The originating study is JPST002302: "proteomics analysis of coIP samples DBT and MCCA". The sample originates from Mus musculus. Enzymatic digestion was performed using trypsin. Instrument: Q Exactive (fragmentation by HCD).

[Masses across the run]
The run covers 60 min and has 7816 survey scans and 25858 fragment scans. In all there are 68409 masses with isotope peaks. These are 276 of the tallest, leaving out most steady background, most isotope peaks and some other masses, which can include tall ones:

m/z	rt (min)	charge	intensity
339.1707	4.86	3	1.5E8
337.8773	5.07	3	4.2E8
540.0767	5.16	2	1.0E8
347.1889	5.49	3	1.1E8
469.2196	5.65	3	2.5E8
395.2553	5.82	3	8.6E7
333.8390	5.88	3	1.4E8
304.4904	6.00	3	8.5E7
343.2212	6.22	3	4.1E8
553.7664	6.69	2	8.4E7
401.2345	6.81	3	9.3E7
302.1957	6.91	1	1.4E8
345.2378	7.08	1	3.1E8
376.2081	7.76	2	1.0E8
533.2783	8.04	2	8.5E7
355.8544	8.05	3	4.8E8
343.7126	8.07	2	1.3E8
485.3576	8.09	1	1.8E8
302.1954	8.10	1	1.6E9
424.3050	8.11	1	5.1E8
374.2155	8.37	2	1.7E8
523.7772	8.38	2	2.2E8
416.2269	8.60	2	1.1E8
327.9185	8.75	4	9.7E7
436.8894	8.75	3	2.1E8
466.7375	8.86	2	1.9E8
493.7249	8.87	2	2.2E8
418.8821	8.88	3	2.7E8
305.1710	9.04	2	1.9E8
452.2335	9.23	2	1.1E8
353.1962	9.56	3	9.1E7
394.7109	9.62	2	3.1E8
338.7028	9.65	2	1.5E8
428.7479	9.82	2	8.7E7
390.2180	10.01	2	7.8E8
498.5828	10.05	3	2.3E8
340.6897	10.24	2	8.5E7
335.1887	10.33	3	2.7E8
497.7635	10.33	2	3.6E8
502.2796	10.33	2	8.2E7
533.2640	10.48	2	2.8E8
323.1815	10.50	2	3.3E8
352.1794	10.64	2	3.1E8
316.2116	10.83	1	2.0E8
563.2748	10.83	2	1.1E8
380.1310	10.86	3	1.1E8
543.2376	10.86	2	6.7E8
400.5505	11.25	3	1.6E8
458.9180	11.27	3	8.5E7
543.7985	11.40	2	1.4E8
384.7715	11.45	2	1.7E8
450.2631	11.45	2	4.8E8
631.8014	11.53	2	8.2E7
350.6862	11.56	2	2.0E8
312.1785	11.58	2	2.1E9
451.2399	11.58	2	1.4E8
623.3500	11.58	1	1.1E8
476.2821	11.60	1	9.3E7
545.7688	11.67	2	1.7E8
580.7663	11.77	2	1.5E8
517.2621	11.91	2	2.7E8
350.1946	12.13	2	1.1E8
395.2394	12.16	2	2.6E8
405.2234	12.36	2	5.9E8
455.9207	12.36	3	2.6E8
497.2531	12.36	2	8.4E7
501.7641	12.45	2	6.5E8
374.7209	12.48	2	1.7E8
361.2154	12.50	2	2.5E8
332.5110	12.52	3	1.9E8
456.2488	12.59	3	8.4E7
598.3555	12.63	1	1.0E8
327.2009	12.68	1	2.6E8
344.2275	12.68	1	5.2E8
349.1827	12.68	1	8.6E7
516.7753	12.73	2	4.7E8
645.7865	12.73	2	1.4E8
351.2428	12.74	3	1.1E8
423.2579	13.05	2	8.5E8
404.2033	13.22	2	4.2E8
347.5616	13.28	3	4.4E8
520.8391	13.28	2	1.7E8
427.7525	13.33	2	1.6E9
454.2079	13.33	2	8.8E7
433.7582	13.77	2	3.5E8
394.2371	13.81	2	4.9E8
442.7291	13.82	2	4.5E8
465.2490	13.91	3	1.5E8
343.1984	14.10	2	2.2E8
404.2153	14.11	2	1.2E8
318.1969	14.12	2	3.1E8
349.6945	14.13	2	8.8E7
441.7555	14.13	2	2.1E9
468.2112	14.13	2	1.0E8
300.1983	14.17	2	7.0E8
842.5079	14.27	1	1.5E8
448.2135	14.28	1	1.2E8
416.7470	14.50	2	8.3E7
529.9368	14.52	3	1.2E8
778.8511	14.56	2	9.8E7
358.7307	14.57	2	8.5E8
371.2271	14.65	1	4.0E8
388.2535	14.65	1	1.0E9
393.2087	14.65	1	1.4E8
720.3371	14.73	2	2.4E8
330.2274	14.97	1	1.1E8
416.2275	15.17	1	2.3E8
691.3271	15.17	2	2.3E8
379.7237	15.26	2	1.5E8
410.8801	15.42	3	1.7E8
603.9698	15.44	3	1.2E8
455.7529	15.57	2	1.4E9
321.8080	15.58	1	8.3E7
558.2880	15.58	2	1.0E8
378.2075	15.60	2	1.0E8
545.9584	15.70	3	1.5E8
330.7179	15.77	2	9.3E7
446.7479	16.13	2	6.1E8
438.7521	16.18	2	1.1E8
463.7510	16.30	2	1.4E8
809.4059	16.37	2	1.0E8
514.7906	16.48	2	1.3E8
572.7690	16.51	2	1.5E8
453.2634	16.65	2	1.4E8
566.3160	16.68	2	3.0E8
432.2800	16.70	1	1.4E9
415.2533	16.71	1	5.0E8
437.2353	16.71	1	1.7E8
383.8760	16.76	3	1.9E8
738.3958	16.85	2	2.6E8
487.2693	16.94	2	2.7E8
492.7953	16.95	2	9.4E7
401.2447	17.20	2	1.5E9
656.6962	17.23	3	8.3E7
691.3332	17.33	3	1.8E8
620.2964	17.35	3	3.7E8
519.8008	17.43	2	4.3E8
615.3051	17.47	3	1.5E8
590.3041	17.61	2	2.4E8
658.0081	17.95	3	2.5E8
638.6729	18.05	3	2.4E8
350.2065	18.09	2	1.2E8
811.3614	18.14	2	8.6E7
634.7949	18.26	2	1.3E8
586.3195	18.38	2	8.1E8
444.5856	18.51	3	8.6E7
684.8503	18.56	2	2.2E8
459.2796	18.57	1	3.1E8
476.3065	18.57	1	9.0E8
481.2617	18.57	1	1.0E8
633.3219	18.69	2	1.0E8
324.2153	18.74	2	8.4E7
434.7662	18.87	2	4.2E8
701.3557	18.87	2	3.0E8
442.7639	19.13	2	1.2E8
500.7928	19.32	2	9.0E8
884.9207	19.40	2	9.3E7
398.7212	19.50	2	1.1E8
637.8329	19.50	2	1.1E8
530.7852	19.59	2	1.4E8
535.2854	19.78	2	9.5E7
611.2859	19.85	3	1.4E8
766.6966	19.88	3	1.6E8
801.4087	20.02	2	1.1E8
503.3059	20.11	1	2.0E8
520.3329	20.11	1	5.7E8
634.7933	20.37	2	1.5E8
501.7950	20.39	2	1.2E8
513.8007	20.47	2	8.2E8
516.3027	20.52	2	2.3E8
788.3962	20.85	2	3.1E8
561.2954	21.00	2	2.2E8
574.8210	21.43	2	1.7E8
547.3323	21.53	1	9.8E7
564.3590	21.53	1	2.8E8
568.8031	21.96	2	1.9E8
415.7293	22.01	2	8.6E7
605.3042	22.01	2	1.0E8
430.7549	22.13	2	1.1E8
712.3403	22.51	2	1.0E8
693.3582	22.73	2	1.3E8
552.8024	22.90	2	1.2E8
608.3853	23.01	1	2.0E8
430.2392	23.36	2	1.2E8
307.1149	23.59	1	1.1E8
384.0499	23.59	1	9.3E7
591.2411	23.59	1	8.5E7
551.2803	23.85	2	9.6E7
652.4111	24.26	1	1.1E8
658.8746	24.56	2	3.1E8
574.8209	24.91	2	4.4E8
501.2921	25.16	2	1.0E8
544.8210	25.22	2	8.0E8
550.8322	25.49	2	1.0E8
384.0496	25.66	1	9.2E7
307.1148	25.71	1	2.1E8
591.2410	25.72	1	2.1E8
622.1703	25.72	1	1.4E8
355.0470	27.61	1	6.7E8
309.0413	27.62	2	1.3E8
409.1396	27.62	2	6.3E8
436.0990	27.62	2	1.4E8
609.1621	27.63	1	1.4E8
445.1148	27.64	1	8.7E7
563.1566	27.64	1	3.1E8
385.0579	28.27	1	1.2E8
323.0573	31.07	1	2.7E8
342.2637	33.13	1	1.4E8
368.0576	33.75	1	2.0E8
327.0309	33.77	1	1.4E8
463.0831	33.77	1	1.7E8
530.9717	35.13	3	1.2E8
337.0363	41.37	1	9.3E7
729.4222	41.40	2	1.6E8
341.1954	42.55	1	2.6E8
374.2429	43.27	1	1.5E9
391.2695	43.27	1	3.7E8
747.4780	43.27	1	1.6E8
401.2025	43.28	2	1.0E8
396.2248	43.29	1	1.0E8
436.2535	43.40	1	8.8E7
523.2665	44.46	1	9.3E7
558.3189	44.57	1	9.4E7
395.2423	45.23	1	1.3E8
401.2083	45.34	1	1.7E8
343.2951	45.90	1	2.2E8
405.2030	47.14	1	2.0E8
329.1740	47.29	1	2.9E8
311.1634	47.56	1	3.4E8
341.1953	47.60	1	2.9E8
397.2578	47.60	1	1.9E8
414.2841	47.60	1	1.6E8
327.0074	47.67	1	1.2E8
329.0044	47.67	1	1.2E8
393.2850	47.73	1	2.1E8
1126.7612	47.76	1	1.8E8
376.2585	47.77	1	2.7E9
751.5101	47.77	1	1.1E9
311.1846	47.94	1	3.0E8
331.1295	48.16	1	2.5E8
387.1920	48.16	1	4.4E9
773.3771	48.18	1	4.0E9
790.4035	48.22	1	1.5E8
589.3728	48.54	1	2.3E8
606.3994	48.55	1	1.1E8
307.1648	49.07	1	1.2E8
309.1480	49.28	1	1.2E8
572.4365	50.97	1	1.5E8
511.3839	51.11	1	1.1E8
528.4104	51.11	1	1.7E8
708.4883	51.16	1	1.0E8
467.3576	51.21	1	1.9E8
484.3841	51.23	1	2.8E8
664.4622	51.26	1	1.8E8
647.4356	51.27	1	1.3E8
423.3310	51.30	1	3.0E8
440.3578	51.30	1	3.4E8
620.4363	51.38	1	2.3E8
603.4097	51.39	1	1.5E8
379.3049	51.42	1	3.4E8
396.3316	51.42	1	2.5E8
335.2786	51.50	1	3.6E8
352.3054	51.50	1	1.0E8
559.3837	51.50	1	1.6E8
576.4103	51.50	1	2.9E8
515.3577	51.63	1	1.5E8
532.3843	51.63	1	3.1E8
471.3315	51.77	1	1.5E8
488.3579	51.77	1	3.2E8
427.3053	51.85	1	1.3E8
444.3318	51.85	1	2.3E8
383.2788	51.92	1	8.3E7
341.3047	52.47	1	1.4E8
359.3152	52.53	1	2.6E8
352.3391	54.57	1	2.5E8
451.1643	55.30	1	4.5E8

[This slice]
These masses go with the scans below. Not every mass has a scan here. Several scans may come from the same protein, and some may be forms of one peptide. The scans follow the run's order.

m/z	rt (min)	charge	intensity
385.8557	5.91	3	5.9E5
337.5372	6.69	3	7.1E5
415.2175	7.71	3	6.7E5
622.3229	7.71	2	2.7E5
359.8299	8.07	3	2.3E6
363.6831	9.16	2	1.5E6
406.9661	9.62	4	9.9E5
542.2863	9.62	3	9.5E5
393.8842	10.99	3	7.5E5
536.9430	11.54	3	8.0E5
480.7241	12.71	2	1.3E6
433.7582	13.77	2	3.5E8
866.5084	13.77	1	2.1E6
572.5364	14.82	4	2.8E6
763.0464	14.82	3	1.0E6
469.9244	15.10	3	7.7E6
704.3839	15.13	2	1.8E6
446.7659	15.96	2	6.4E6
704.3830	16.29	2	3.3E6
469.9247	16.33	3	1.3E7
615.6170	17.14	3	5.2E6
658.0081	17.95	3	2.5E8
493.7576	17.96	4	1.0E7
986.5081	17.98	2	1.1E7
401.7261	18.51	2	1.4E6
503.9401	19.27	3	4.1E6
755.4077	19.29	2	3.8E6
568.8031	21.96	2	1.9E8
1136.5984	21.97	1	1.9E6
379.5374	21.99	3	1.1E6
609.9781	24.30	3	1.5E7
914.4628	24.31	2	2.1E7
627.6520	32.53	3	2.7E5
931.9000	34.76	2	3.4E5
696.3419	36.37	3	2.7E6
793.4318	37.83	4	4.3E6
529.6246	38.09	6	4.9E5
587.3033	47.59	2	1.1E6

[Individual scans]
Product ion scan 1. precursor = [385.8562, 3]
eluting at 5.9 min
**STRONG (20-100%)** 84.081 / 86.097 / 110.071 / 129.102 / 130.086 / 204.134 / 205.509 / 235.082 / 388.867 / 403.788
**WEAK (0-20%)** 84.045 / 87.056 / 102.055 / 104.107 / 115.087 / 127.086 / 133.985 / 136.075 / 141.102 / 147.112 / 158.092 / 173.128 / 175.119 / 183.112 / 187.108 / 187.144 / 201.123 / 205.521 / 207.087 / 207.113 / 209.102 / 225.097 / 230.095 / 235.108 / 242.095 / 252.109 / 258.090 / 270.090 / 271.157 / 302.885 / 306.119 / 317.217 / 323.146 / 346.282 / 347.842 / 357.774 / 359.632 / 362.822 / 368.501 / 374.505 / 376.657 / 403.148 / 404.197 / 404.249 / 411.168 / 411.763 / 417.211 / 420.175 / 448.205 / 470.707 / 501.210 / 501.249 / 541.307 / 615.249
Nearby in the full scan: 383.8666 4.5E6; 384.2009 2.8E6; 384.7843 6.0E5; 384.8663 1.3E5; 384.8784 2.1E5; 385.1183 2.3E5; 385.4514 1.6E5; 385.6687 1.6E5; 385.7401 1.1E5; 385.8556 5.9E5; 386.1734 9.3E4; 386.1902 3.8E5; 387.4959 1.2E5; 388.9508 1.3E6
Ions assigned: [(147.112, "y1"), (204.134, "y2"), (317.217, "y3"), (404.249, "y4"), (541.307, "y5"), (271.157, "y5 2+"), (417.211, "y7 2+"), (347.842, "y9 3+"), (252.109, "b2"), (323.146, "b3"), (615.249, "b5"), (376.657, "b6 2+"), (420.175, "b7 2+"), (129.102, "y1-H2O"), (130.086, "y1-NH3"), (187.108, "y2-NH3"), (235.082, "b2-NH3"), (306.119, "b3-NH3"), (411.168, "b7-H2O 2+"), (87.056, "a1"), (173.128, "int SL-CO"), (183.112, "int SL-H2O"), (201.123, "int SL"), (207.087, "int HS-H2O"), (207.113, "int AY-CO"), (209.102, "int HA"), (225.097, "int HS"), (235.108, "int AY"), (501.210, "int HAYE"), (84.045, "immonium E-H2O"), (84.081, "immonium K-NH3"), (86.097, "immonium L/I"), (102.055, "immonium E"), (110.071, "immonium H"), (136.075, "immonium Y")]
ID: NHAYEHSLGK
ID confidence: 0.99

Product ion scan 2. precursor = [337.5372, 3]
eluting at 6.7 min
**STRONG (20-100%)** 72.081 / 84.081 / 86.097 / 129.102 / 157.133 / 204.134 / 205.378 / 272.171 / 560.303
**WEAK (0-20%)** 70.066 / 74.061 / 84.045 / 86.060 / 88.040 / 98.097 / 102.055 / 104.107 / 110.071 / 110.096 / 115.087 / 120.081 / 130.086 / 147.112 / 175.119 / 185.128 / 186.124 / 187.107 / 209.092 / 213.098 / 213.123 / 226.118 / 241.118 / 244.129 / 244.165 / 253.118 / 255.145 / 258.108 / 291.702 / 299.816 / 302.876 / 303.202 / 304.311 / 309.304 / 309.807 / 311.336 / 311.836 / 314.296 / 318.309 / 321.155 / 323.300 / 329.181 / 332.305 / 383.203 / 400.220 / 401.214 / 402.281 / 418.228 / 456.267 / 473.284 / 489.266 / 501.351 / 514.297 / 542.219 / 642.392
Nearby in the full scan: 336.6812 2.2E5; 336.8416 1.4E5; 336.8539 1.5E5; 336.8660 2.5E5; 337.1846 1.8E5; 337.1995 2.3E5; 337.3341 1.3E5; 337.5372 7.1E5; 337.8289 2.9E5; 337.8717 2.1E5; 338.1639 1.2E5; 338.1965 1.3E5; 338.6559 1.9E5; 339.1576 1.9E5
Ions assigned: [(175.119, "y1"), (272.171, "y2"), (401.214, "y3"), (514.297, "y4"), (642.392, "y5"), (241.118, "b2"), (255.145, "y2-NH3"), (383.203, "y3-H2O"), (98.097, "a1"), (213.123, "a2"), (70.066, "immonium P"), (72.081, "immonium V"), (84.045, "immonium E-H2O"), (84.081, "immonium K-NH3"), (86.097, "immonium L/I"), (88.040, "immonium D"), (102.055, "immonium E")]
ID: (+26)-VDKKIEPR
ID confidence: 0.50

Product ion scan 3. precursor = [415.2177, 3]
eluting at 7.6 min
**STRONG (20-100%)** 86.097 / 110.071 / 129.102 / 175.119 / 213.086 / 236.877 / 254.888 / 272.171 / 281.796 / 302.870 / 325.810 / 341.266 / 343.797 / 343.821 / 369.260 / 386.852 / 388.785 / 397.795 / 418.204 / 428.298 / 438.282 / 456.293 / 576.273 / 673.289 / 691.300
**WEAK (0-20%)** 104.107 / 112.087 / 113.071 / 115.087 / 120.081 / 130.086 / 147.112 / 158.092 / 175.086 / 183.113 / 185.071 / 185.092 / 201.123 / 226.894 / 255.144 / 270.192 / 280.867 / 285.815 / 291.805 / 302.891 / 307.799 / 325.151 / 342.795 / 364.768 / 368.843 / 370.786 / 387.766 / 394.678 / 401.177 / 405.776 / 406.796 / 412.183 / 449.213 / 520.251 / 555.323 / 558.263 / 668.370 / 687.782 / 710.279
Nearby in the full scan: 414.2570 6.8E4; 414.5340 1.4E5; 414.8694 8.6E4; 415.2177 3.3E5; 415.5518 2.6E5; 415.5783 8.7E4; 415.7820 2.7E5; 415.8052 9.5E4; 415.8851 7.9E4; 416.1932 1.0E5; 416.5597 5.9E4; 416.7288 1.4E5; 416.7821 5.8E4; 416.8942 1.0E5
Ions assigned: [(175.119, "y1"), (418.204, "y3"), (576.273, "y5"), (691.300, "y6"), (394.678, "y7 2+"), (270.192, "b2"), (369.260, "b3"), (456.293, "b4"), (668.370, "b6"), (158.092, "y1-NH3"), (401.177, "y3-NH3"), (558.263, "y5-H2O"), (673.289, "y6-H2O"), (438.282, "b4-H2O"), (341.266, "a3"), (428.298, "a4"), (86.097, "immonium L/I"), (112.087, "immonium R-NH3")]
ID: RLVSPDGTQDR
ID confidence: 0.99

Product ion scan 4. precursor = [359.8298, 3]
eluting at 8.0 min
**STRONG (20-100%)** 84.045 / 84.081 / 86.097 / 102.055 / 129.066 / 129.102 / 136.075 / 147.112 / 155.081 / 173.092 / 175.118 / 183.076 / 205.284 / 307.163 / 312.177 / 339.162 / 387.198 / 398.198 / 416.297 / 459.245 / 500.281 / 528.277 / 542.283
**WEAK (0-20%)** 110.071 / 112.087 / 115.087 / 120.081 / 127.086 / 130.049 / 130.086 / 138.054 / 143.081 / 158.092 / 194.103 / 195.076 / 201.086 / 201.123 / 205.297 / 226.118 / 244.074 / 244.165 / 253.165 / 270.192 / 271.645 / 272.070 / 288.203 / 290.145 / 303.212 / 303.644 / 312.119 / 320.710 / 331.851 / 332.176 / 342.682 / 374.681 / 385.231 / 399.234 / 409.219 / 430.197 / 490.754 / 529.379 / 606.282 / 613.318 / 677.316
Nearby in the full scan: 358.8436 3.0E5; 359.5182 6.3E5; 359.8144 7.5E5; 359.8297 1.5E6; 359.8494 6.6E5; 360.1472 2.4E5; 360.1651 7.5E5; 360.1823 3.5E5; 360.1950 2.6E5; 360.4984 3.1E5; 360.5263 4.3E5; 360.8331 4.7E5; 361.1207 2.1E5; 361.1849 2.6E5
Ions assigned: [(175.118, "y1"), (312.177, "y2"), (459.245, "y3"), (606.282, "y4"), (303.644, "y4 2+"), (677.316, "y5"), (339.162, "y5 2+"), (374.681, "y6 2+"), (201.086, "b2"), (158.092, "y1-NH3"), (542.283, "y4-CH4SO"), (271.645, "y4-CH4SO 2+"), (613.318, "y5-CH4SO"), (307.163, "y5-CH4SO 2+"), (342.682, "y6-CH4SO 2+"), (430.197, "y7-H2O 2+"), (183.076, "b2-H2O"), (312.119, "b3-H2O"), (102.055, "a1"), (173.092, "a2"), (84.045, "immonium E-H2O"), (110.071, "immonium H"), (112.087, "immonium R-NH3"), (120.081, "immonium F")]
ID: EAEAAM(ox)FHR
ID confidence: 0.99

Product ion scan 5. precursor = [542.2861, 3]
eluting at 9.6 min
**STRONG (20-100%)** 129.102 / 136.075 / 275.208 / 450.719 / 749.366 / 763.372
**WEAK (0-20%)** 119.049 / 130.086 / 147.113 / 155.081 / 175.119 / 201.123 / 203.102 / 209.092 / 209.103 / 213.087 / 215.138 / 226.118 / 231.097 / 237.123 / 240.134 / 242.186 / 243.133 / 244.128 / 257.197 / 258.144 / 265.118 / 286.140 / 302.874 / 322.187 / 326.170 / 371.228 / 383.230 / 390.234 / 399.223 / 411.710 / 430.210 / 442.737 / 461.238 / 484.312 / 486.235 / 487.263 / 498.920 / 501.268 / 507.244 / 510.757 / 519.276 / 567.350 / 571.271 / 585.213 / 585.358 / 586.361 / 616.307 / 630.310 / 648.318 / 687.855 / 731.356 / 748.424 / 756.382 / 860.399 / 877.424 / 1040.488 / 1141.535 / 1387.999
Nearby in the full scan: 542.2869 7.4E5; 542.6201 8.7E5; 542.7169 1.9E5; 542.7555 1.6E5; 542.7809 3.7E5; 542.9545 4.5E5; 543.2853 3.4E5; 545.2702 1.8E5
Ions assigned: [(147.113, "y1"), (275.208, "y2"), (390.234, "y3"), (519.276, "y4"), (648.318, "y5"), (749.366, "y6"), (877.424, "y7"), (1040.488, "y8"), (1141.535, "y9"), (571.271, "y9 2+"), (756.382, "y12 2+"), (242.186, "b2"), (371.228, "b3"), (484.312, "b4"), (585.358, "b5"), (748.424, "b6"), (129.102, "y1-H2O"), (130.086, "y1-NH3"), (257.197, "y2-H2O"), (501.268, "y4-H2O"), (630.310, "y5-H2O"), (731.356, "y6-H2O"), (860.399, "y7-NH3"), (430.210, "y7-H2O 2+"), (567.350, "b5-H2O"), (507.244, "int ELTY"), (136.075, "immonium Y")]
ID: IKELTYQTEEDKK
ID confidence: 0.99

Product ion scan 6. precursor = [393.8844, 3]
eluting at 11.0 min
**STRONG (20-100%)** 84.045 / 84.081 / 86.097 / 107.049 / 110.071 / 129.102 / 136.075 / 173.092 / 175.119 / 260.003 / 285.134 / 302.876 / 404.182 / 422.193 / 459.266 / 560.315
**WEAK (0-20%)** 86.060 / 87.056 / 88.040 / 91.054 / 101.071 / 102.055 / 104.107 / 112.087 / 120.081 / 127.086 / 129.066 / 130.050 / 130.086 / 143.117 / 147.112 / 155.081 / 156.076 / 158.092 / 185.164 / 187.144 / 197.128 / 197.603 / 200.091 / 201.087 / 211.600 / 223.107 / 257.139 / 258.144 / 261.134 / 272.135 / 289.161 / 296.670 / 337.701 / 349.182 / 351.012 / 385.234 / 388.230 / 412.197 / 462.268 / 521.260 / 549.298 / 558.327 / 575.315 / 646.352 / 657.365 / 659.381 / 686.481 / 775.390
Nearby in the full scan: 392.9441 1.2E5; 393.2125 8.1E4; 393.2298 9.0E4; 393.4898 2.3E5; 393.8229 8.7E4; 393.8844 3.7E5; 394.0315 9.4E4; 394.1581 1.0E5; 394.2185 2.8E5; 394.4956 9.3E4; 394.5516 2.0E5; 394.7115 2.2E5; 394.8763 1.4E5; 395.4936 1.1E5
Ions assigned: [(175.119, "y1"), (289.161, "y2"), (388.230, "y3"), (459.266, "y4"), (560.315, "y5"), (659.381, "y6"), (285.134, "b2"), (422.193, "b3"), (211.600, "b3 2+"), (521.260, "b4"), (261.134, "b4 2+"), (158.092, "y1-NH3"), (272.135, "y2-NH3"), (404.182, "b3-H2O"), (257.139, "a2"), (87.056, "immonium N"), (110.071, "immonium H"), (112.087, "immonium R-NH3"), (120.081, "immonium F")]
ID: HFHVVTAVNR
ID confidence: 0.99

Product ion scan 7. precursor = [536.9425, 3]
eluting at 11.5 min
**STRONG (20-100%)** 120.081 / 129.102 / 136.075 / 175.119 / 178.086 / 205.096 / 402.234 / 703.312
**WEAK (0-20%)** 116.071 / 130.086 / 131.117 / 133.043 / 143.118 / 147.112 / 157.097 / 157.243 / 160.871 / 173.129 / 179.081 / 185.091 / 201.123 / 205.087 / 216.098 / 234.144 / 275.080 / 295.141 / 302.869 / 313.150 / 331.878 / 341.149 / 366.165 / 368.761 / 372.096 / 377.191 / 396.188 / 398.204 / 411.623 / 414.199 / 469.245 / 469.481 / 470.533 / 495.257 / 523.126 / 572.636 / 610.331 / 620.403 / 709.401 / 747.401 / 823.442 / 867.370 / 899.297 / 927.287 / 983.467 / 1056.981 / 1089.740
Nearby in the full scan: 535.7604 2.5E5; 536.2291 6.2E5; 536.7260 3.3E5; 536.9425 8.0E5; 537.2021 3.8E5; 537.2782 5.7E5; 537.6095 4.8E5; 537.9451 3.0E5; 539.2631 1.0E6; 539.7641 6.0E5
Ions assigned: [(147.112, "y1"), (234.144, "y2"), (402.234, "y4"), (610.331, "y6"), (709.401, "y7"), (823.442, "y8"), (983.467, "y9"), (185.091, "b2"), (313.150, "b3"), (414.199, "b4"), (129.102, "y1-H2O"), (130.086, "y1-NH3"), (295.141, "b3-H2O"), (396.188, "b4-H2O"), (495.257, "b5-H2O"), (157.097, "a2"), (377.191, "int AHPA"), (133.043, "immonium C(cam)")]
ID: PSQTVIC(cam)NVAHPASK
ID confidence: 0.99

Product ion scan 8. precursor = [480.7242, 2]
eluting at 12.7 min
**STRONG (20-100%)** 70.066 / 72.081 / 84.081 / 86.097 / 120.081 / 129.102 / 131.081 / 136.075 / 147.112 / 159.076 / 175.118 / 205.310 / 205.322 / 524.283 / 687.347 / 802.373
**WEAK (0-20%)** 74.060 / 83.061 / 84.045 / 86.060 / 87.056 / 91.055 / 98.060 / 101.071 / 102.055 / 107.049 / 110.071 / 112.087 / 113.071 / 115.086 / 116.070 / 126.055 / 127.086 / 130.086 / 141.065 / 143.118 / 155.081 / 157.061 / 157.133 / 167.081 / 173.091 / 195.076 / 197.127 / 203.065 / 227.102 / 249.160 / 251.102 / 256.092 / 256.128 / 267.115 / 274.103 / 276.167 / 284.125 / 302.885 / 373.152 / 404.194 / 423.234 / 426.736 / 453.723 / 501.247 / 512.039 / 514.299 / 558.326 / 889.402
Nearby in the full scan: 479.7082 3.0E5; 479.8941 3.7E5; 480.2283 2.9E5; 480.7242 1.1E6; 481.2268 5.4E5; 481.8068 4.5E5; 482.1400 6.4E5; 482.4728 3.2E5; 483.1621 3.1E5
Ions assigned: [(175.118, "y1"), (276.167, "y2"), (423.234, "y3"), (524.283, "y4"), (687.347, "y5"), (802.373, "y6"), (889.402, "y7"), (159.076, "b2"), (274.103, "b3"), (141.065, "b2-H2O"), (256.092, "b3-H2O"), (131.081, "a2"), (74.060, "immonium T"), (112.087, "immonium R-NH3"), (120.081, "immonium F"), (136.075, "immonium Y")]
ID: ASDYTFTR
ID confidence: 0.99

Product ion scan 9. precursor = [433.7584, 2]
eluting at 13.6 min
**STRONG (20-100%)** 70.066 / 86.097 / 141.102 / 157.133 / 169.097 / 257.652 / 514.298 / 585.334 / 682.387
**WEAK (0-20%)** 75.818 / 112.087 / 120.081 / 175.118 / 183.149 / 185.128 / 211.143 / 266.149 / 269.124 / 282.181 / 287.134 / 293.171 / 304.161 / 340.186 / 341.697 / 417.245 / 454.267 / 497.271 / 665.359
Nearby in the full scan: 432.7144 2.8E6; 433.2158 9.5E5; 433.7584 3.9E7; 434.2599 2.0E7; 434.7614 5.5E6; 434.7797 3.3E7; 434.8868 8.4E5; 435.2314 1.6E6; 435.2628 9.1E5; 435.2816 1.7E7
Ions assigned: [(175.118, "y1"), (304.161, "y2"), (417.245, "y3"), (514.298, "y4"), (257.652, "y4 2+"), (585.334, "y5"), (293.171, "y5 2+"), (682.387, "y6"), (341.697, "y6 2+"), (185.128, "b2"), (282.181, "b3"), (287.134, "y2-NH3"), (497.271, "y4-NH3"), (665.359, "y6-NH3"), (157.133, "a2"), (141.102, "int PA-CO"), (169.097, "int PA"), (183.149, "int LP-CO"), (211.143, "int LP"), (266.149, "int PAP"), (340.186, "int PIE"), (70.066, "immonium P"), (86.097, "immonium L/I"), (112.087, "immonium R-NH3")]
ID: ALPAPIER
ID confidence: 0.99

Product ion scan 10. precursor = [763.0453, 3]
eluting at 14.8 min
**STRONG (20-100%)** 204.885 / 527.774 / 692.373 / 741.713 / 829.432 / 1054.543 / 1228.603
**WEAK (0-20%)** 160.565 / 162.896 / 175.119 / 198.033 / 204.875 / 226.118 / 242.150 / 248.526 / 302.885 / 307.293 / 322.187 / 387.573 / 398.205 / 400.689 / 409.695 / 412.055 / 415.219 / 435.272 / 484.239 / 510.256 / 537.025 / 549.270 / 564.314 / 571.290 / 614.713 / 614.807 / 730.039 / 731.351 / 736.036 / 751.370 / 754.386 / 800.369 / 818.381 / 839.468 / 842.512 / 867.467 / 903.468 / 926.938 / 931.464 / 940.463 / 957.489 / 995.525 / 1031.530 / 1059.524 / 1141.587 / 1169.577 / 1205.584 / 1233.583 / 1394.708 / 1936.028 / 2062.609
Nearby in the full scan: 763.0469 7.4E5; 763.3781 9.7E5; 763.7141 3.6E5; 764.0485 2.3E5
Ions assigned: [(175.119, "y1"), (322.187, "y2"), (435.272, "y3"), (564.314, "y4"), (692.373, "y5"), (829.432, "y6"), (415.219, "y6 2+"), (957.489, "y7"), (1054.543, "y8"), (527.774, "y8 2+"), (571.290, "y9 2+"), (1228.603, "y10"), (614.807, "y10 2+"), (731.351, "b6"), (818.381, "b7"), (409.695, "b7 2+"), (931.464, "b8"), (1059.524, "b9"), (1233.583, "b11"), (926.938, "b16 2+"), (940.463, "y7-NH3"), (754.386, "b7-CH4SO"), (800.369, "b7-H2O"), (400.689, "b7-H2O 2+"), (867.467, "b8-CH4SO"), (995.525, "b9-CH4SO"), (1394.708, "b13-CH4SO"), (903.468, "a8"), (1031.530, "a9"), (741.713, "prec-CH4SO 3+"), (226.118, "int PQ"), (242.150, "int LQ")]
ID: IRENM(ox)ASLQSSPQHQELFR
ID confidence: 0.99

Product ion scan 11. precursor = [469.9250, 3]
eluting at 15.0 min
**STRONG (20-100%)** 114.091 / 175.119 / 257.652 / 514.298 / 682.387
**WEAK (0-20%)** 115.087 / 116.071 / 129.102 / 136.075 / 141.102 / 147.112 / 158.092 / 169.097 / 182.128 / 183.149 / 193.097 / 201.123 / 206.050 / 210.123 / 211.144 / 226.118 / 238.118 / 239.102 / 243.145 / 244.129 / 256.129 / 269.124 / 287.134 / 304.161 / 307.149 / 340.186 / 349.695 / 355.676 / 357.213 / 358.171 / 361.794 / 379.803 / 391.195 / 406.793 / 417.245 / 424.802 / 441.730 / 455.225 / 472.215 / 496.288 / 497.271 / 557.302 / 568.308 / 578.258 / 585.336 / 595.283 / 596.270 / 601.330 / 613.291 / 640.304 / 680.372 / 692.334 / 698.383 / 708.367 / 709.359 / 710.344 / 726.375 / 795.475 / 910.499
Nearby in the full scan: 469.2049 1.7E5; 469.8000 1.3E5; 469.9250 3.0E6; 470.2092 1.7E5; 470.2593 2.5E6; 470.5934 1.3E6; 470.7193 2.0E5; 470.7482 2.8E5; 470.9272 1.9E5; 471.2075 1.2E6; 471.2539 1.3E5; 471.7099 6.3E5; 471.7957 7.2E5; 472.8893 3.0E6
Ions assigned: [(175.119, "y1"), (304.161, "y2"), (417.245, "y3"), (514.298, "y4"), (257.652, "y4 2+"), (585.336, "y5"), (682.387, "y6"), (795.475, "y7"), (910.499, "y8"), (256.129, "b2"), (613.291, "b5"), (307.149, "b5 2+"), (726.375, "b6"), (158.092, "y1-NH3"), (287.134, "y2-NH3"), (496.288, "y4-H2O"), (497.271, "y4-NH3"), (568.308, "y5-NH3"), (238.118, "b2-H2O"), (239.102, "b2-NH3"), (595.283, "b5-H2O"), (596.270, "b5-NH3"), (708.367, "b6-H2O"), (114.091, "a1"), (698.383, "a6"), (141.102, "int PA-CO"), (169.097, "int PA"), (183.149, "int LP-CO"), (211.144, "int LP"), (243.145, "int NK"), (244.129, "int KD"), (340.186, "int PIE"), (357.213, "int KDL"), (358.171, "int NKD"), (472.215, "int NNKD")]
ID: (ac)-VNNKDLPAPIER
ID confidence: 0.99

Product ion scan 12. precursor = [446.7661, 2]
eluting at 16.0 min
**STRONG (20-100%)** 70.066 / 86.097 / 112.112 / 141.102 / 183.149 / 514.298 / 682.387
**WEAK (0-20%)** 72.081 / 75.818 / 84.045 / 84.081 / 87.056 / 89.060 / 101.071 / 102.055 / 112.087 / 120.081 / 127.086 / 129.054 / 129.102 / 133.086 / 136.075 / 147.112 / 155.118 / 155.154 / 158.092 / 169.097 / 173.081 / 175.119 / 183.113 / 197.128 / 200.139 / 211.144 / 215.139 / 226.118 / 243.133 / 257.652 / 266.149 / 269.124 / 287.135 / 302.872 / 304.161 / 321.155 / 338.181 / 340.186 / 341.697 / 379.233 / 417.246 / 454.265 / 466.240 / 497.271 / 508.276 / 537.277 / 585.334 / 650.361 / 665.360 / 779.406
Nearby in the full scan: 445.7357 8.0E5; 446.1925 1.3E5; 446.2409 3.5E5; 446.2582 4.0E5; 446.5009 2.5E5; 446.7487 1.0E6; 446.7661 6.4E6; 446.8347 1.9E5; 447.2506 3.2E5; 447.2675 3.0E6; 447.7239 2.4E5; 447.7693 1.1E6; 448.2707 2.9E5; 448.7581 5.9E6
Relative to scan 9, this peptide measures about 26.02 Da heavier. Shared peaks include scan 9's y1, y2, y3, y4, y4 2+, y5, y6 and y6 2+. Moved by the same mass: that scan's b2 to 211.144.
Ions assigned: [(175.119, "y1"), (304.161, "y2"), (417.246, "y3"), (514.298, "y4"), (257.652, "y4 2+"), (585.334, "y5"), (682.387, "y6"), (341.697, "y6 2+"), (211.144, "b2"), (379.233, "b4"), (158.092, "y1-NH3"), (287.135, "y2-NH3"), (497.271, "y4-NH3"), (665.360, "y6-NH3"), (183.149, "a2"), (141.102, "int PA-CO"), (169.097, "int PA"), (215.139, "int IE-CO"), (243.133, "int IE"), (266.149, "int PAP"), (340.186, "int PIE"), (508.276, "int PAPIE"), (70.066, "immonium P"), (84.045, "immonium E-H2O"), (86.097, "immonium L/I"), (102.055, "immonium E"), (112.087, "immonium R-NH3")]
ID: (+26)-ALPAPIER
ID confidence: 0.85

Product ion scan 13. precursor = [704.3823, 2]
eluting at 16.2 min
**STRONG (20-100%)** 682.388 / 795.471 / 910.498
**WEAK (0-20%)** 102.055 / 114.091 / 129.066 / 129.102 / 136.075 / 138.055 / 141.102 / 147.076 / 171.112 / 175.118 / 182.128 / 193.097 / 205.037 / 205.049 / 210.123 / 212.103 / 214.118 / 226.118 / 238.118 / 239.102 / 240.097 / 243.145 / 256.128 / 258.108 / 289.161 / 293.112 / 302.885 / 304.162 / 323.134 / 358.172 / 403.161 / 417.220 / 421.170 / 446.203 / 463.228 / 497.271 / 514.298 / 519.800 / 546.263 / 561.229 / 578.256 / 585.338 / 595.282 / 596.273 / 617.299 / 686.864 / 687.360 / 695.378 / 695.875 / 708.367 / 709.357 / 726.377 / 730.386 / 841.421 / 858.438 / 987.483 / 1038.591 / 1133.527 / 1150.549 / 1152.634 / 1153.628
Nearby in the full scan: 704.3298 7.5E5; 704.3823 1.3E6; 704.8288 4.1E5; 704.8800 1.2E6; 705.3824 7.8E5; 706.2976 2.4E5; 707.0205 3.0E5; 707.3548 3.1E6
Same neutral mass as scan 11, in a different charge state. The peaks in common include scan 11's b6, y1, y2, y4, y5, y6, y7 and y8.
Ions assigned: [(175.118, "y1"), (304.162, "y2"), (514.298, "y4"), (585.338, "y5"), (682.388, "y6"), (795.471, "y7"), (910.498, "y8"), (1038.591, "y9"), (519.800, "y9 2+"), (1152.634, "y10"), (256.128, "b2"), (726.377, "b6"), (497.271, "y4-NH3"), (238.118, "b2-H2O"), (239.102, "b2-NH3"), (595.282, "b5-H2O"), (596.273, "b5-NH3"), (708.367, "b6-H2O"), (709.357, "b6-NH3"), (114.091, "a1"), (695.378, "prec-H2O 2+"), (695.875, "prec-NH3 2+"), (243.145, "int NK"), (358.172, "int NKD"), (102.055, "immonium E"), (1153.628, "y10 M+1")]
ID: (ac)-VNNKDLPAPIER
ID confidence: 0.99

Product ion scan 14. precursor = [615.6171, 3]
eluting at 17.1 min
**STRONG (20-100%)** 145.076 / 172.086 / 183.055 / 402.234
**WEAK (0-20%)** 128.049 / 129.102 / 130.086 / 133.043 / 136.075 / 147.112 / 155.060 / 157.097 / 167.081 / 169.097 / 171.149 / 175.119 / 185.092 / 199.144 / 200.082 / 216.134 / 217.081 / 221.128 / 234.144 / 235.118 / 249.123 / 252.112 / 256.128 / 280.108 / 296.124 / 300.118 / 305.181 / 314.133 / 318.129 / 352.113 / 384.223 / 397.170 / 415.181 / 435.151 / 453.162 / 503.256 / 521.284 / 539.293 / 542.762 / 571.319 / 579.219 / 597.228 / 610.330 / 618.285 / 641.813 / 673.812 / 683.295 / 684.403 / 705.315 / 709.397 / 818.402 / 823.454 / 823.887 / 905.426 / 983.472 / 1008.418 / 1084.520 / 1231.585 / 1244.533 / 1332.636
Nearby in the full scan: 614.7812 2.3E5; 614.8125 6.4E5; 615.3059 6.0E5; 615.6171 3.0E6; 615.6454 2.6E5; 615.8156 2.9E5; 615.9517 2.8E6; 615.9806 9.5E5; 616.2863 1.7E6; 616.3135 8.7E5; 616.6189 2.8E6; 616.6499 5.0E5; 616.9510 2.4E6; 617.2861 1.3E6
Ions assigned: nothing assigned
ID: not identified

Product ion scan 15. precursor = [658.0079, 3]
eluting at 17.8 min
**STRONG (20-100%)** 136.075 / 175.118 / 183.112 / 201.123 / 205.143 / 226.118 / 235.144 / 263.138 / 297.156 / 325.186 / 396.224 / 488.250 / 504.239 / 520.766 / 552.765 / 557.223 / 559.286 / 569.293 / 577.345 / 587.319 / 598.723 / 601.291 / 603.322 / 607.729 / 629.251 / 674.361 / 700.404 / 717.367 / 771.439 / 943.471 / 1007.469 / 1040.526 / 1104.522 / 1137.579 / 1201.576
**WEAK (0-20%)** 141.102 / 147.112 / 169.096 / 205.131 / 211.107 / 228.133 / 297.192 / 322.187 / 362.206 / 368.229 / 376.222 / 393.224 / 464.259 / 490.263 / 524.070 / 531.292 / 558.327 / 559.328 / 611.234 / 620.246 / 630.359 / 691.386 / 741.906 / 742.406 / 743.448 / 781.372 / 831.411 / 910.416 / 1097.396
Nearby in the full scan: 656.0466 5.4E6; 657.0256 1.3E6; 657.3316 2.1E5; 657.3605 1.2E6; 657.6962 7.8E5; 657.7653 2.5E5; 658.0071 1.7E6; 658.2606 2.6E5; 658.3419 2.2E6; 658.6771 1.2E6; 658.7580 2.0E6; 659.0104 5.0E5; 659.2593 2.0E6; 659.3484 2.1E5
Ions assigned: [(147.112, "y1"), (781.372, "y6"), (910.416, "y7"), (1007.469, "y8"), (504.239, "y8 2+"), (1104.522, "y9"), (552.765, "y9 2+"), (1201.576, "y10"), (601.291, "y10 2+"), (169.096, "b2"), (297.156, "b3"), (396.224, "b4"), (559.286, "b5"), (771.439, "b7"), (943.471, "y8-CH4SO"), (1040.526, "y9-CH4SO"), (520.766, "y9-CH4SO 2+"), (1137.579, "y10-CH4SO"), (569.293, "y10-CH4SO 2+"), (141.102, "a2"), (368.229, "a4"), (531.292, "a5"), (743.448, "a7"), (325.186, "int PQV"), (362.206, "int VYV"), (376.222, "int YVL"), (488.250, "int PQVY"), (490.263, "int QVYV"), (587.319, "int PQVYV"), (700.404, "int PQVYVL"), (136.075, "immonium Y")]
ID: APQVYVLPPPEEEM(ox)TKK
ID confidence: 0.99

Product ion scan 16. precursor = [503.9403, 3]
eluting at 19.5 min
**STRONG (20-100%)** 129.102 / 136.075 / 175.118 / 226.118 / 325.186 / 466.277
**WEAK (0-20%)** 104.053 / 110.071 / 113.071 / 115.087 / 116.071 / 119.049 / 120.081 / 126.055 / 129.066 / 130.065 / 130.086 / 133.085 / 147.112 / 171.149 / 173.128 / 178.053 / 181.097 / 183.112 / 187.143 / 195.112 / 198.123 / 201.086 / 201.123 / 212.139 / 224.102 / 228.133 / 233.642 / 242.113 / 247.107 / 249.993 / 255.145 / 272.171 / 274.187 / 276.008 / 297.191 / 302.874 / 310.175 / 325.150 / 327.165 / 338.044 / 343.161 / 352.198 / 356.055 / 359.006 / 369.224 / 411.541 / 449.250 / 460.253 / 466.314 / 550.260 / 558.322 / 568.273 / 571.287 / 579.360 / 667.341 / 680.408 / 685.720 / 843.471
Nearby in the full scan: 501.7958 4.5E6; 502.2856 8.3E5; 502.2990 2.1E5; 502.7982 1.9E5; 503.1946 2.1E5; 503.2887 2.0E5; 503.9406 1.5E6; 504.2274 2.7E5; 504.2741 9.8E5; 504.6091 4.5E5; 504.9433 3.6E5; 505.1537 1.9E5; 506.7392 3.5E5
Ions assigned: [(175.118, "y1"), (272.171, "y2"), (369.224, "y3"), (466.277, "y4"), (233.642, "y4 2+"), (579.360, "y5"), (680.408, "y6"), (843.471, "y7"), (242.113, "b2"), (343.161, "b3"), (568.273, "b5"), (667.341, "b6"), (255.145, "y2-NH3"), (352.198, "y3-NH3"), (449.250, "y4-NH3"), (224.102, "b2-H2O"), (325.150, "b3-H2O"), (550.260, "b5-H2O"), (195.112, "int PP"), (198.123, "int PQ-CO"), (226.118, "int PQ"), (228.133, "int QV"), (325.186, "int PQV"), (327.165, "int QTP"), (136.075, "immonium Y")]
ID: (ac)-AQTPQVYTIPPPR
ID confidence: 0.85

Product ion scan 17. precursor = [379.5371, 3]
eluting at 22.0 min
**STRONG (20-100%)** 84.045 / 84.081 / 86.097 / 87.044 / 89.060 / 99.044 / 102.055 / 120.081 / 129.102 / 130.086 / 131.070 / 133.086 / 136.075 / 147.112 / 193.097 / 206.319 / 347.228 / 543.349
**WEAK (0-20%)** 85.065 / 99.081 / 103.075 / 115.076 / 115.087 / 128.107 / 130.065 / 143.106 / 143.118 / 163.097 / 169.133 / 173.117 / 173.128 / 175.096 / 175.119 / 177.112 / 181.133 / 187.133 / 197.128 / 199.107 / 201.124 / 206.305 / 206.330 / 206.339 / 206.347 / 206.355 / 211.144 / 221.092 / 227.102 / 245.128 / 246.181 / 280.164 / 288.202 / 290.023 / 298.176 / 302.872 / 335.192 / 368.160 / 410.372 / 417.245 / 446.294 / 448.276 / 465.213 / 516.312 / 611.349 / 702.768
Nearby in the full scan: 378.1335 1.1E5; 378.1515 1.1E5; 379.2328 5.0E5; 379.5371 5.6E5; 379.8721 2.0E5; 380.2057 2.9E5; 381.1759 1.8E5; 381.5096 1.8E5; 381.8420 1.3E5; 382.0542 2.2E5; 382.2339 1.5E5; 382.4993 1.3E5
Ions assigned: [(147.112, "y1"), (246.181, "y2"), (347.228, "y3"), (446.294, "y4"), (543.349, "y5"), (221.092, "b2"), (368.160, "b3"), (465.213, "b4"), (129.102, "y1-H2O"), (130.086, "y1-NH3"), (193.097, "a2"), (280.164, "int PVT-H2O"), (298.176, "int PVT"), (84.045, "immonium E-H2O"), (84.081, "immonium K-NH3"), (102.055, "immonium E"), (120.081, "immonium F"), (136.075, "immonium Y")]
ID: GYFPEPVTVK
ID confidence: 0.99

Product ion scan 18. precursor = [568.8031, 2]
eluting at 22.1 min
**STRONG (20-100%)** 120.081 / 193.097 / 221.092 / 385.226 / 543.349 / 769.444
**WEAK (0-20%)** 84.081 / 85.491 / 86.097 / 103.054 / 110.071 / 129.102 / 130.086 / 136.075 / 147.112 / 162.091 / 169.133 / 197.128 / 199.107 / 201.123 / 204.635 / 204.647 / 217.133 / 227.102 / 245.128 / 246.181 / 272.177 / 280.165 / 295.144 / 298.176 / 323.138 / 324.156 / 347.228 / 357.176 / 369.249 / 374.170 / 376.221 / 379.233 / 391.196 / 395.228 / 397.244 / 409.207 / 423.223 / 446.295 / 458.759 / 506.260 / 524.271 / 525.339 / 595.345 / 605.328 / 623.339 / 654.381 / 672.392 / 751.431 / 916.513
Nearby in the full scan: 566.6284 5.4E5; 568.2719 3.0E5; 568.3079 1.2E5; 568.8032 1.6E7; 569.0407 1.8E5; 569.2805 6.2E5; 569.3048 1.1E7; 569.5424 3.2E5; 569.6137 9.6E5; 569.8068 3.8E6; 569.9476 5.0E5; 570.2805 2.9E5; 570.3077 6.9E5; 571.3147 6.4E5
Same neutral mass as scan 17, at another charge and at about the same time. Recurring here: that scan's b2, y1, y2, y3, y4 and y5.
Ions assigned: [(147.112, "y1"), (246.181, "y2"), (347.228, "y3"), (446.295, "y4"), (543.349, "y5"), (272.177, "y5 2+"), (672.392, "y6"), (769.444, "y7"), (385.226, "y7 2+"), (916.513, "y8"), (458.759, "y8 2+"), (221.092, "b2"), (129.102, "y1-H2O"), (130.086, "y1-NH3"), (525.339, "y5-H2O"), (654.381, "y6-H2O"), (751.431, "y7-H2O"), (376.221, "y7-H2O 2+"), (193.097, "a2"), (169.133, "int PV-CO"), (197.128, "int PV"), (199.107, "int PE-CO"), (201.123, "int VT"), (217.133, "int FP-CO"), (227.102, "int PE"), (245.128, "int FP"), (280.165, "int PVT-H2O"), (298.176, "int PVT"), (324.156, "int PEP"), (374.170, "int FPE"), (397.244, "int PVTV"), (423.223, "int PEPV"), (524.271, "int PEPVT"), (623.339, "int PEPVTV"), (84.081, "immonium K-NH3"), (120.081, "immonium F"), (136.075, "immonium Y")]
ID: GYFPEPVTVK
ID confidence: 0.99

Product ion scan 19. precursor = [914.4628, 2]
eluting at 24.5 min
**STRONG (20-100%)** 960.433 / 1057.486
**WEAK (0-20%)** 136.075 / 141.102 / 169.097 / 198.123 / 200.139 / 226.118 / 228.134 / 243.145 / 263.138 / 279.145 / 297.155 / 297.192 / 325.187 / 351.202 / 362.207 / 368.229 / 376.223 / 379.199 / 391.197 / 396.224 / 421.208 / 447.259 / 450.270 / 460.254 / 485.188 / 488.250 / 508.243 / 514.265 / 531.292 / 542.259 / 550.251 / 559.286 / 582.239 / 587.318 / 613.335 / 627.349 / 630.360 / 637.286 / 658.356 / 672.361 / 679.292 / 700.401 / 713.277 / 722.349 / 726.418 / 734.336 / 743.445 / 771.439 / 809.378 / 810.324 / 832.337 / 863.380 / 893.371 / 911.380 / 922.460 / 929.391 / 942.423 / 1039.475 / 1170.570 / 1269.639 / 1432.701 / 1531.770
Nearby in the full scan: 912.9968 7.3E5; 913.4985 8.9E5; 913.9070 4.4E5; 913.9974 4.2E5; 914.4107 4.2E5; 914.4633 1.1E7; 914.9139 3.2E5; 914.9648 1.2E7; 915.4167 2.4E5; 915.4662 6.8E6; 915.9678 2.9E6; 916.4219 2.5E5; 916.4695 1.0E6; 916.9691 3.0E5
Against scan 15, the neutral mass is about 144.09 Da lighter. Shared peaks include that scan's b2, b3, b4, b5 and b7. Moved by the same mass: that scan's y6 to 637.286 (y5 here), y8 to 863.380 (y7 here), y9 to 960.433 (y8 here), y10 to 1057.486 (y9 here).
Ions assigned: [(379.199, "y3"), (508.243, "y4"), (637.286, "y5"), (863.380, "y7"), (960.433, "y8"), (1057.486, "y9"), (1170.570, "y10"), (1269.639, "y11"), (1432.701, "y12"), (1531.770, "y13"), (169.097, "b2"), (297.155, "b3"), (396.224, "b4"), (559.286, "b5"), (658.356, "b6"), (771.439, "b7"), (942.423, "y8-H2O"), (1039.475, "y9-H2O"), (279.145, "b3-H2O"), (542.259, "b5-NH3"), (141.102, "a2"), (368.229, "a4"), (531.292, "a5"), (630.360, "a6"), (743.445, "a7"), (198.123, "int PQ-CO"), (200.139, "int QV-CO"), (226.118, "int PQ"), (228.134, "int QV"), (263.138, "int VY"), (325.187, "int PQV"), (362.207, "int VYV"), (376.223, "int YVL"), (391.197, "int QVY"), (421.208, "int PPPE"), (485.188, "int PEEE"), (488.250, "int PQVY"), (550.251, "int PPPEE"), (582.239, "int PPEEE"), (587.318, "int PQVYV"), (679.292, "int PPPEEE"), (700.401, "int PQVYVL"), (713.277, "int PPEEEM"), (136.075, "immonium Y")]
ID: APQVYVLPPPEEEMTK
ID confidence: 0.99

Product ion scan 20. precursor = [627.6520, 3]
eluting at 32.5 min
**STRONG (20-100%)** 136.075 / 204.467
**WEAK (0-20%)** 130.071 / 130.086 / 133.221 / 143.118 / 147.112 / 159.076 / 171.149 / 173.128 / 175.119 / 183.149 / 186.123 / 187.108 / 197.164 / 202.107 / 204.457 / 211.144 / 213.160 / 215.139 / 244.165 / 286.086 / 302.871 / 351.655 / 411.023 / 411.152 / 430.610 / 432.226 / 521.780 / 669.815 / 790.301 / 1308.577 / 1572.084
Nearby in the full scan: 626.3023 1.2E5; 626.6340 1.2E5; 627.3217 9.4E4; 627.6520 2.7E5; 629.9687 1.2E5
Ions assigned: nothing assigned
ID: unassigned

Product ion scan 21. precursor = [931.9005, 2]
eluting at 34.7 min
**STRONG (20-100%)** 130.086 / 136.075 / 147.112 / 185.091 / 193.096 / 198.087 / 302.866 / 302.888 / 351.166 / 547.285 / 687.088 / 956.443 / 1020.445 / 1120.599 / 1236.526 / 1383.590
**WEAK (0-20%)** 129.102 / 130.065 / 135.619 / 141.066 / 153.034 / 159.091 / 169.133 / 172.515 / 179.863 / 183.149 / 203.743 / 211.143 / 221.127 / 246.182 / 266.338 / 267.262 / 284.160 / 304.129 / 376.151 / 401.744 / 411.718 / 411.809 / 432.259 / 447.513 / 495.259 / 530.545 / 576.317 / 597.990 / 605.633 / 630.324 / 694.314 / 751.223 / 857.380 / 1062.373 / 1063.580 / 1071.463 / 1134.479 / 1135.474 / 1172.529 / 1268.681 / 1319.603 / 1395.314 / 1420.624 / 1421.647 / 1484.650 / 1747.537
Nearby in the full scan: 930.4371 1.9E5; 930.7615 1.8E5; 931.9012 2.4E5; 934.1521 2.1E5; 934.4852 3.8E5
Ions assigned: [(147.112, "y1"), (246.182, "y2"), (432.259, "y3"), (547.285, "y4"), (694.314, "y5"), (857.380, "y6"), (1020.445, "y7"), (1135.474, "y8"), (1236.526, "y9"), (1383.590, "y10"), (1484.650, "y11"), (129.102, "y1-H2O"), (130.086, "y1-NH3"), (630.324, "y5-CH4SO"), (956.443, "y7-CH4SO"), (1172.529, "y9-CH4SO"), (141.066, "b2-H2O"), (198.087, "b3-H2O"), (136.075, "immonium Y"), (159.091, "immonium W")]
ID: ASGYTFTDYYM(ox)N(deam)WVK
ID confidence: 0.99

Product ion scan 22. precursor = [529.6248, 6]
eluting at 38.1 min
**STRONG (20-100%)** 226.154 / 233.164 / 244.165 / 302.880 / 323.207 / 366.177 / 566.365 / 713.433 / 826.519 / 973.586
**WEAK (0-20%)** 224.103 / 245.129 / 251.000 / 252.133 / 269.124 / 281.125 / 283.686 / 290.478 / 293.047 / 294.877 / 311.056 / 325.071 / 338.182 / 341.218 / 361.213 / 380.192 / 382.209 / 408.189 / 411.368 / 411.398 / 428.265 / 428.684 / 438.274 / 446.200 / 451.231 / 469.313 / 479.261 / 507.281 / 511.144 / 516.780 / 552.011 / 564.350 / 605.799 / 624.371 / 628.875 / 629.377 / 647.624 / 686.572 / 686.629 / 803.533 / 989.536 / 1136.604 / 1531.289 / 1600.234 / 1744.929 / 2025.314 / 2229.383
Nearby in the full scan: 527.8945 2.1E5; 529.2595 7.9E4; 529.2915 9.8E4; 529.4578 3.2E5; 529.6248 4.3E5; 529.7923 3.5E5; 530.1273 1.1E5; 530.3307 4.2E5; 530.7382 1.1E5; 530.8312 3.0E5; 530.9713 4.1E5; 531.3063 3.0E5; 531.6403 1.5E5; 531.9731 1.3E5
Ions assigned: [(244.165, "y2"), (469.313, "y4"), (566.365, "y5"), (283.686, "y5 2+"), (713.433, "y6"), (826.519, "y7"), (973.586, "y8"), (628.875, "y11 2+"), (624.371, "b6"), (361.213, "b7 2+"), (226.154, "y2-H2O"), (252.133, "int PPG"), (269.124, "int PGN"), (323.207, "int PKP"), (341.218, "int NIL"), (366.177, "int PPGN"), (382.209, "int PGNI"), (479.261, "int PPGNI"), (629.377, "y11 2+ M+1")]
ID: IPKPSTPPGSSC(cam)PPGNILGGPSVFIFPPKPK isolated at M+2
ID confidence: 0.85

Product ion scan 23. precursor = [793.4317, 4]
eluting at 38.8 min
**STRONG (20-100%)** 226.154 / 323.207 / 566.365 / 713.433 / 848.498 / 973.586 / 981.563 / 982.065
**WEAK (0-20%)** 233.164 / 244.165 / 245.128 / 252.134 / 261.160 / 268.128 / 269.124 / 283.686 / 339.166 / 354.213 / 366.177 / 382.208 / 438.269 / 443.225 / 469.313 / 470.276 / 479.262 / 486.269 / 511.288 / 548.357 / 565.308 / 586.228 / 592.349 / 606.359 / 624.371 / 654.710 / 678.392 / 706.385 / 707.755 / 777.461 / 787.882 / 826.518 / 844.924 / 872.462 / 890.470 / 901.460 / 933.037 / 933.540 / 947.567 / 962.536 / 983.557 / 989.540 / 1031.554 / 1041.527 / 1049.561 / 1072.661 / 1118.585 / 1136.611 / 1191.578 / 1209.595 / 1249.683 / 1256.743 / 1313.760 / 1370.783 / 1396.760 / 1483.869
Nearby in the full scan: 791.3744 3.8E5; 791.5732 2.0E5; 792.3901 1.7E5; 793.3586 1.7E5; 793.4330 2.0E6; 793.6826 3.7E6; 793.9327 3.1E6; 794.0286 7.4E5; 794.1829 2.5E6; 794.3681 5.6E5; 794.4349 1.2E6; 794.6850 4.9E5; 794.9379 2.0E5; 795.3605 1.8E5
Ions assigned: [(244.165, "y2"), (469.313, "y4"), (566.365, "y5"), (283.686, "y5 2+"), (713.433, "y6"), (826.518, "y7"), (973.586, "y8"), (1072.661, "y9"), (1256.743, "y11"), (1313.760, "y12"), (1370.783, "y13"), (1483.869, "y14"), (933.037, "y18 2+"), (981.563, "y19 2+"), (654.710, "y19 3+"), (624.371, "b6"), (962.536, "b10"), (1049.561, "b11"), (1209.595, "b12"), (787.882, "b16 2+"), (226.154, "y2-H2O"), (606.359, "b6-H2O"), (1031.554, "b11-H2O"), (1191.578, "b12-H2O"), (1041.527, "b22-NH3 2+"), (233.164, "int FI-CO"), (245.128, "int FP"), (252.134, "int PPG"), (261.160, "int FI"), (269.124, "int PGN"), (323.207, "int PKP"), (339.166, "int PPGS"), (366.177, "int PPGN"), (382.208, "int PGNI"), (470.276, "int FPPK"), (479.262, "int PPGNI"), (511.288, "int PKPST"), (586.228, "int PPGSSC(cam)"), (592.349, "int PPGNIL"), (933.540, "y18 2+ M+1"), (982.065, "y19 2+ M+1")]
ID: IPKPSTPPGSSC(cam)PPGNILGGPSVFIFPPKPK
ID confidence: 0.99

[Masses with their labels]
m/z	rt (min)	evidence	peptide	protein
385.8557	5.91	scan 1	NHAYEHSLGK	Plin3
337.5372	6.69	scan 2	(+26)-VDKKIEPR (uncertain)	Ighg2a (or a close relative), if the peptide is right
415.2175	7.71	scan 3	RLVSPDGTQDR	Adamtsl5
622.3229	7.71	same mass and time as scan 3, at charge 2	RLVSPDGTQDR	Adamtsl5
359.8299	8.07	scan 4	EAEAAM(ox)FHR	a variant or close relative of Pkm
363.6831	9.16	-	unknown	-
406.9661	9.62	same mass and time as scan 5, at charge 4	IKELTYQTEEDKK	Myh6
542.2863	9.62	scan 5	IKELTYQTEEDKK	Myh6
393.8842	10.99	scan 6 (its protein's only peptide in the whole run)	HFHVVTAVNR	Mylk3 (rests on one peptide)
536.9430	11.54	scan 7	PSQTVIC(cam)NVAHPASK	Ig gamma-3 chain C region (P03987)
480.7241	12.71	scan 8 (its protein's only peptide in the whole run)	ASDYTFTR	Anti-HIV fusion peptide monocolonal anitbody heavy chain vFP6.01 (A0A2S0DFG2) (rests on one peptide)
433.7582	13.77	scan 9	ALPAPIER	a variant or close relative of Ighg2a
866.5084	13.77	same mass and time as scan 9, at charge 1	ALPAPIER	a variant or close relative of Ighg2a
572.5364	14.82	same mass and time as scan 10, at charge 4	IRENM(ox)ASLQSSPQHQELFR	Acadvl
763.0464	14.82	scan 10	IRENM(ox)ASLQSSPQHQELFR	Acadvl
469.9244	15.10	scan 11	(ac)-VNNKDLPAPIER	Ighg2a (or a close relative)
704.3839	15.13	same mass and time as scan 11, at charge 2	(ac)-VNNKDLPAPIER	Ighg2a (or a close relative)
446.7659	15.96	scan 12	(+26)-ALPAPIER	a variant or close relative of Ighg2a
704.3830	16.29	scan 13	(ac)-VNNKDLPAPIER	Ighg2a (or a close relative)
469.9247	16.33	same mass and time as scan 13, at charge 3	(ac)-VNNKDLPAPIER	Ighg2a (or a close relative)
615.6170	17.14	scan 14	unknown	-
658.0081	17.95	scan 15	APQVYVLPPPEEEM(ox)TKK	Ighg2a (or a close relative)
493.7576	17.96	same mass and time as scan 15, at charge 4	APQVYVLPPPEEEM(ox)TKK	Ighg2a (or a close relative)
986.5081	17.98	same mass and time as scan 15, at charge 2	APQVYVLPPPEEEM(ox)TKK	Ighg2a (or a close relative)
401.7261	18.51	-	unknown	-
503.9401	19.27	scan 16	(ac)-AQTPQVYTIPPPR	Ig gamma-3 chain C region (P03987)
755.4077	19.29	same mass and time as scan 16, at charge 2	(ac)-AQTPQVYTIPPPR	Ig gamma-3 chain C region (P03987)
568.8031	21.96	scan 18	GYFPEPVTVK	Ig gamma-3 chain C region (P03987)
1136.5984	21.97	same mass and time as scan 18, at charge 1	GYFPEPVTVK	Ig gamma-3 chain C region (P03987)
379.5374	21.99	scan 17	GYFPEPVTVK	Ig gamma-3 chain C region (P03987)
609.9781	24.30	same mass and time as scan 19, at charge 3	APQVYVLPPPEEEMTK	Ighg2a (or a close relative)
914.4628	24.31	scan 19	APQVYVLPPPEEEMTK	Ighg2a (or a close relative)
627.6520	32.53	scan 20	unknown	-
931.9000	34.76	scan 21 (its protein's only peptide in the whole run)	ASGYTFTDYYM(ox)N(deam)WVK	Ig heavy chain V region AC38 205.12 (P06330) (rests on one peptide)
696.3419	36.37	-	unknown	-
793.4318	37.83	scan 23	IPKPSTPPGSSC(cam)PPGNILGGPSVFIFPPKPK	Ig gamma-3 chain C region (P03987)
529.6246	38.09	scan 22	IPKPSTPPGSSC(cam)PPGNILGGPSVFIFPPKPK isolated at M+2	Ig gamma-3 chain C region (P03987)
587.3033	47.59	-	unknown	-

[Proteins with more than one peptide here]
- Scans 7, 16, 17, 18, 22 and 23: 4 peptides of Ig gamma-3 chain C region (P03987). These scans cover residues 30-39, 75-89, 100-130 and 225-237 of its 398 residues.
- Scans 9, 11, 12, 13, 15 and 19: 4 peptides of Immunoglobulin heavy constant gamma 2A (Ighg2a, P01865) or of its close relatives. Scan 2 may belong here too.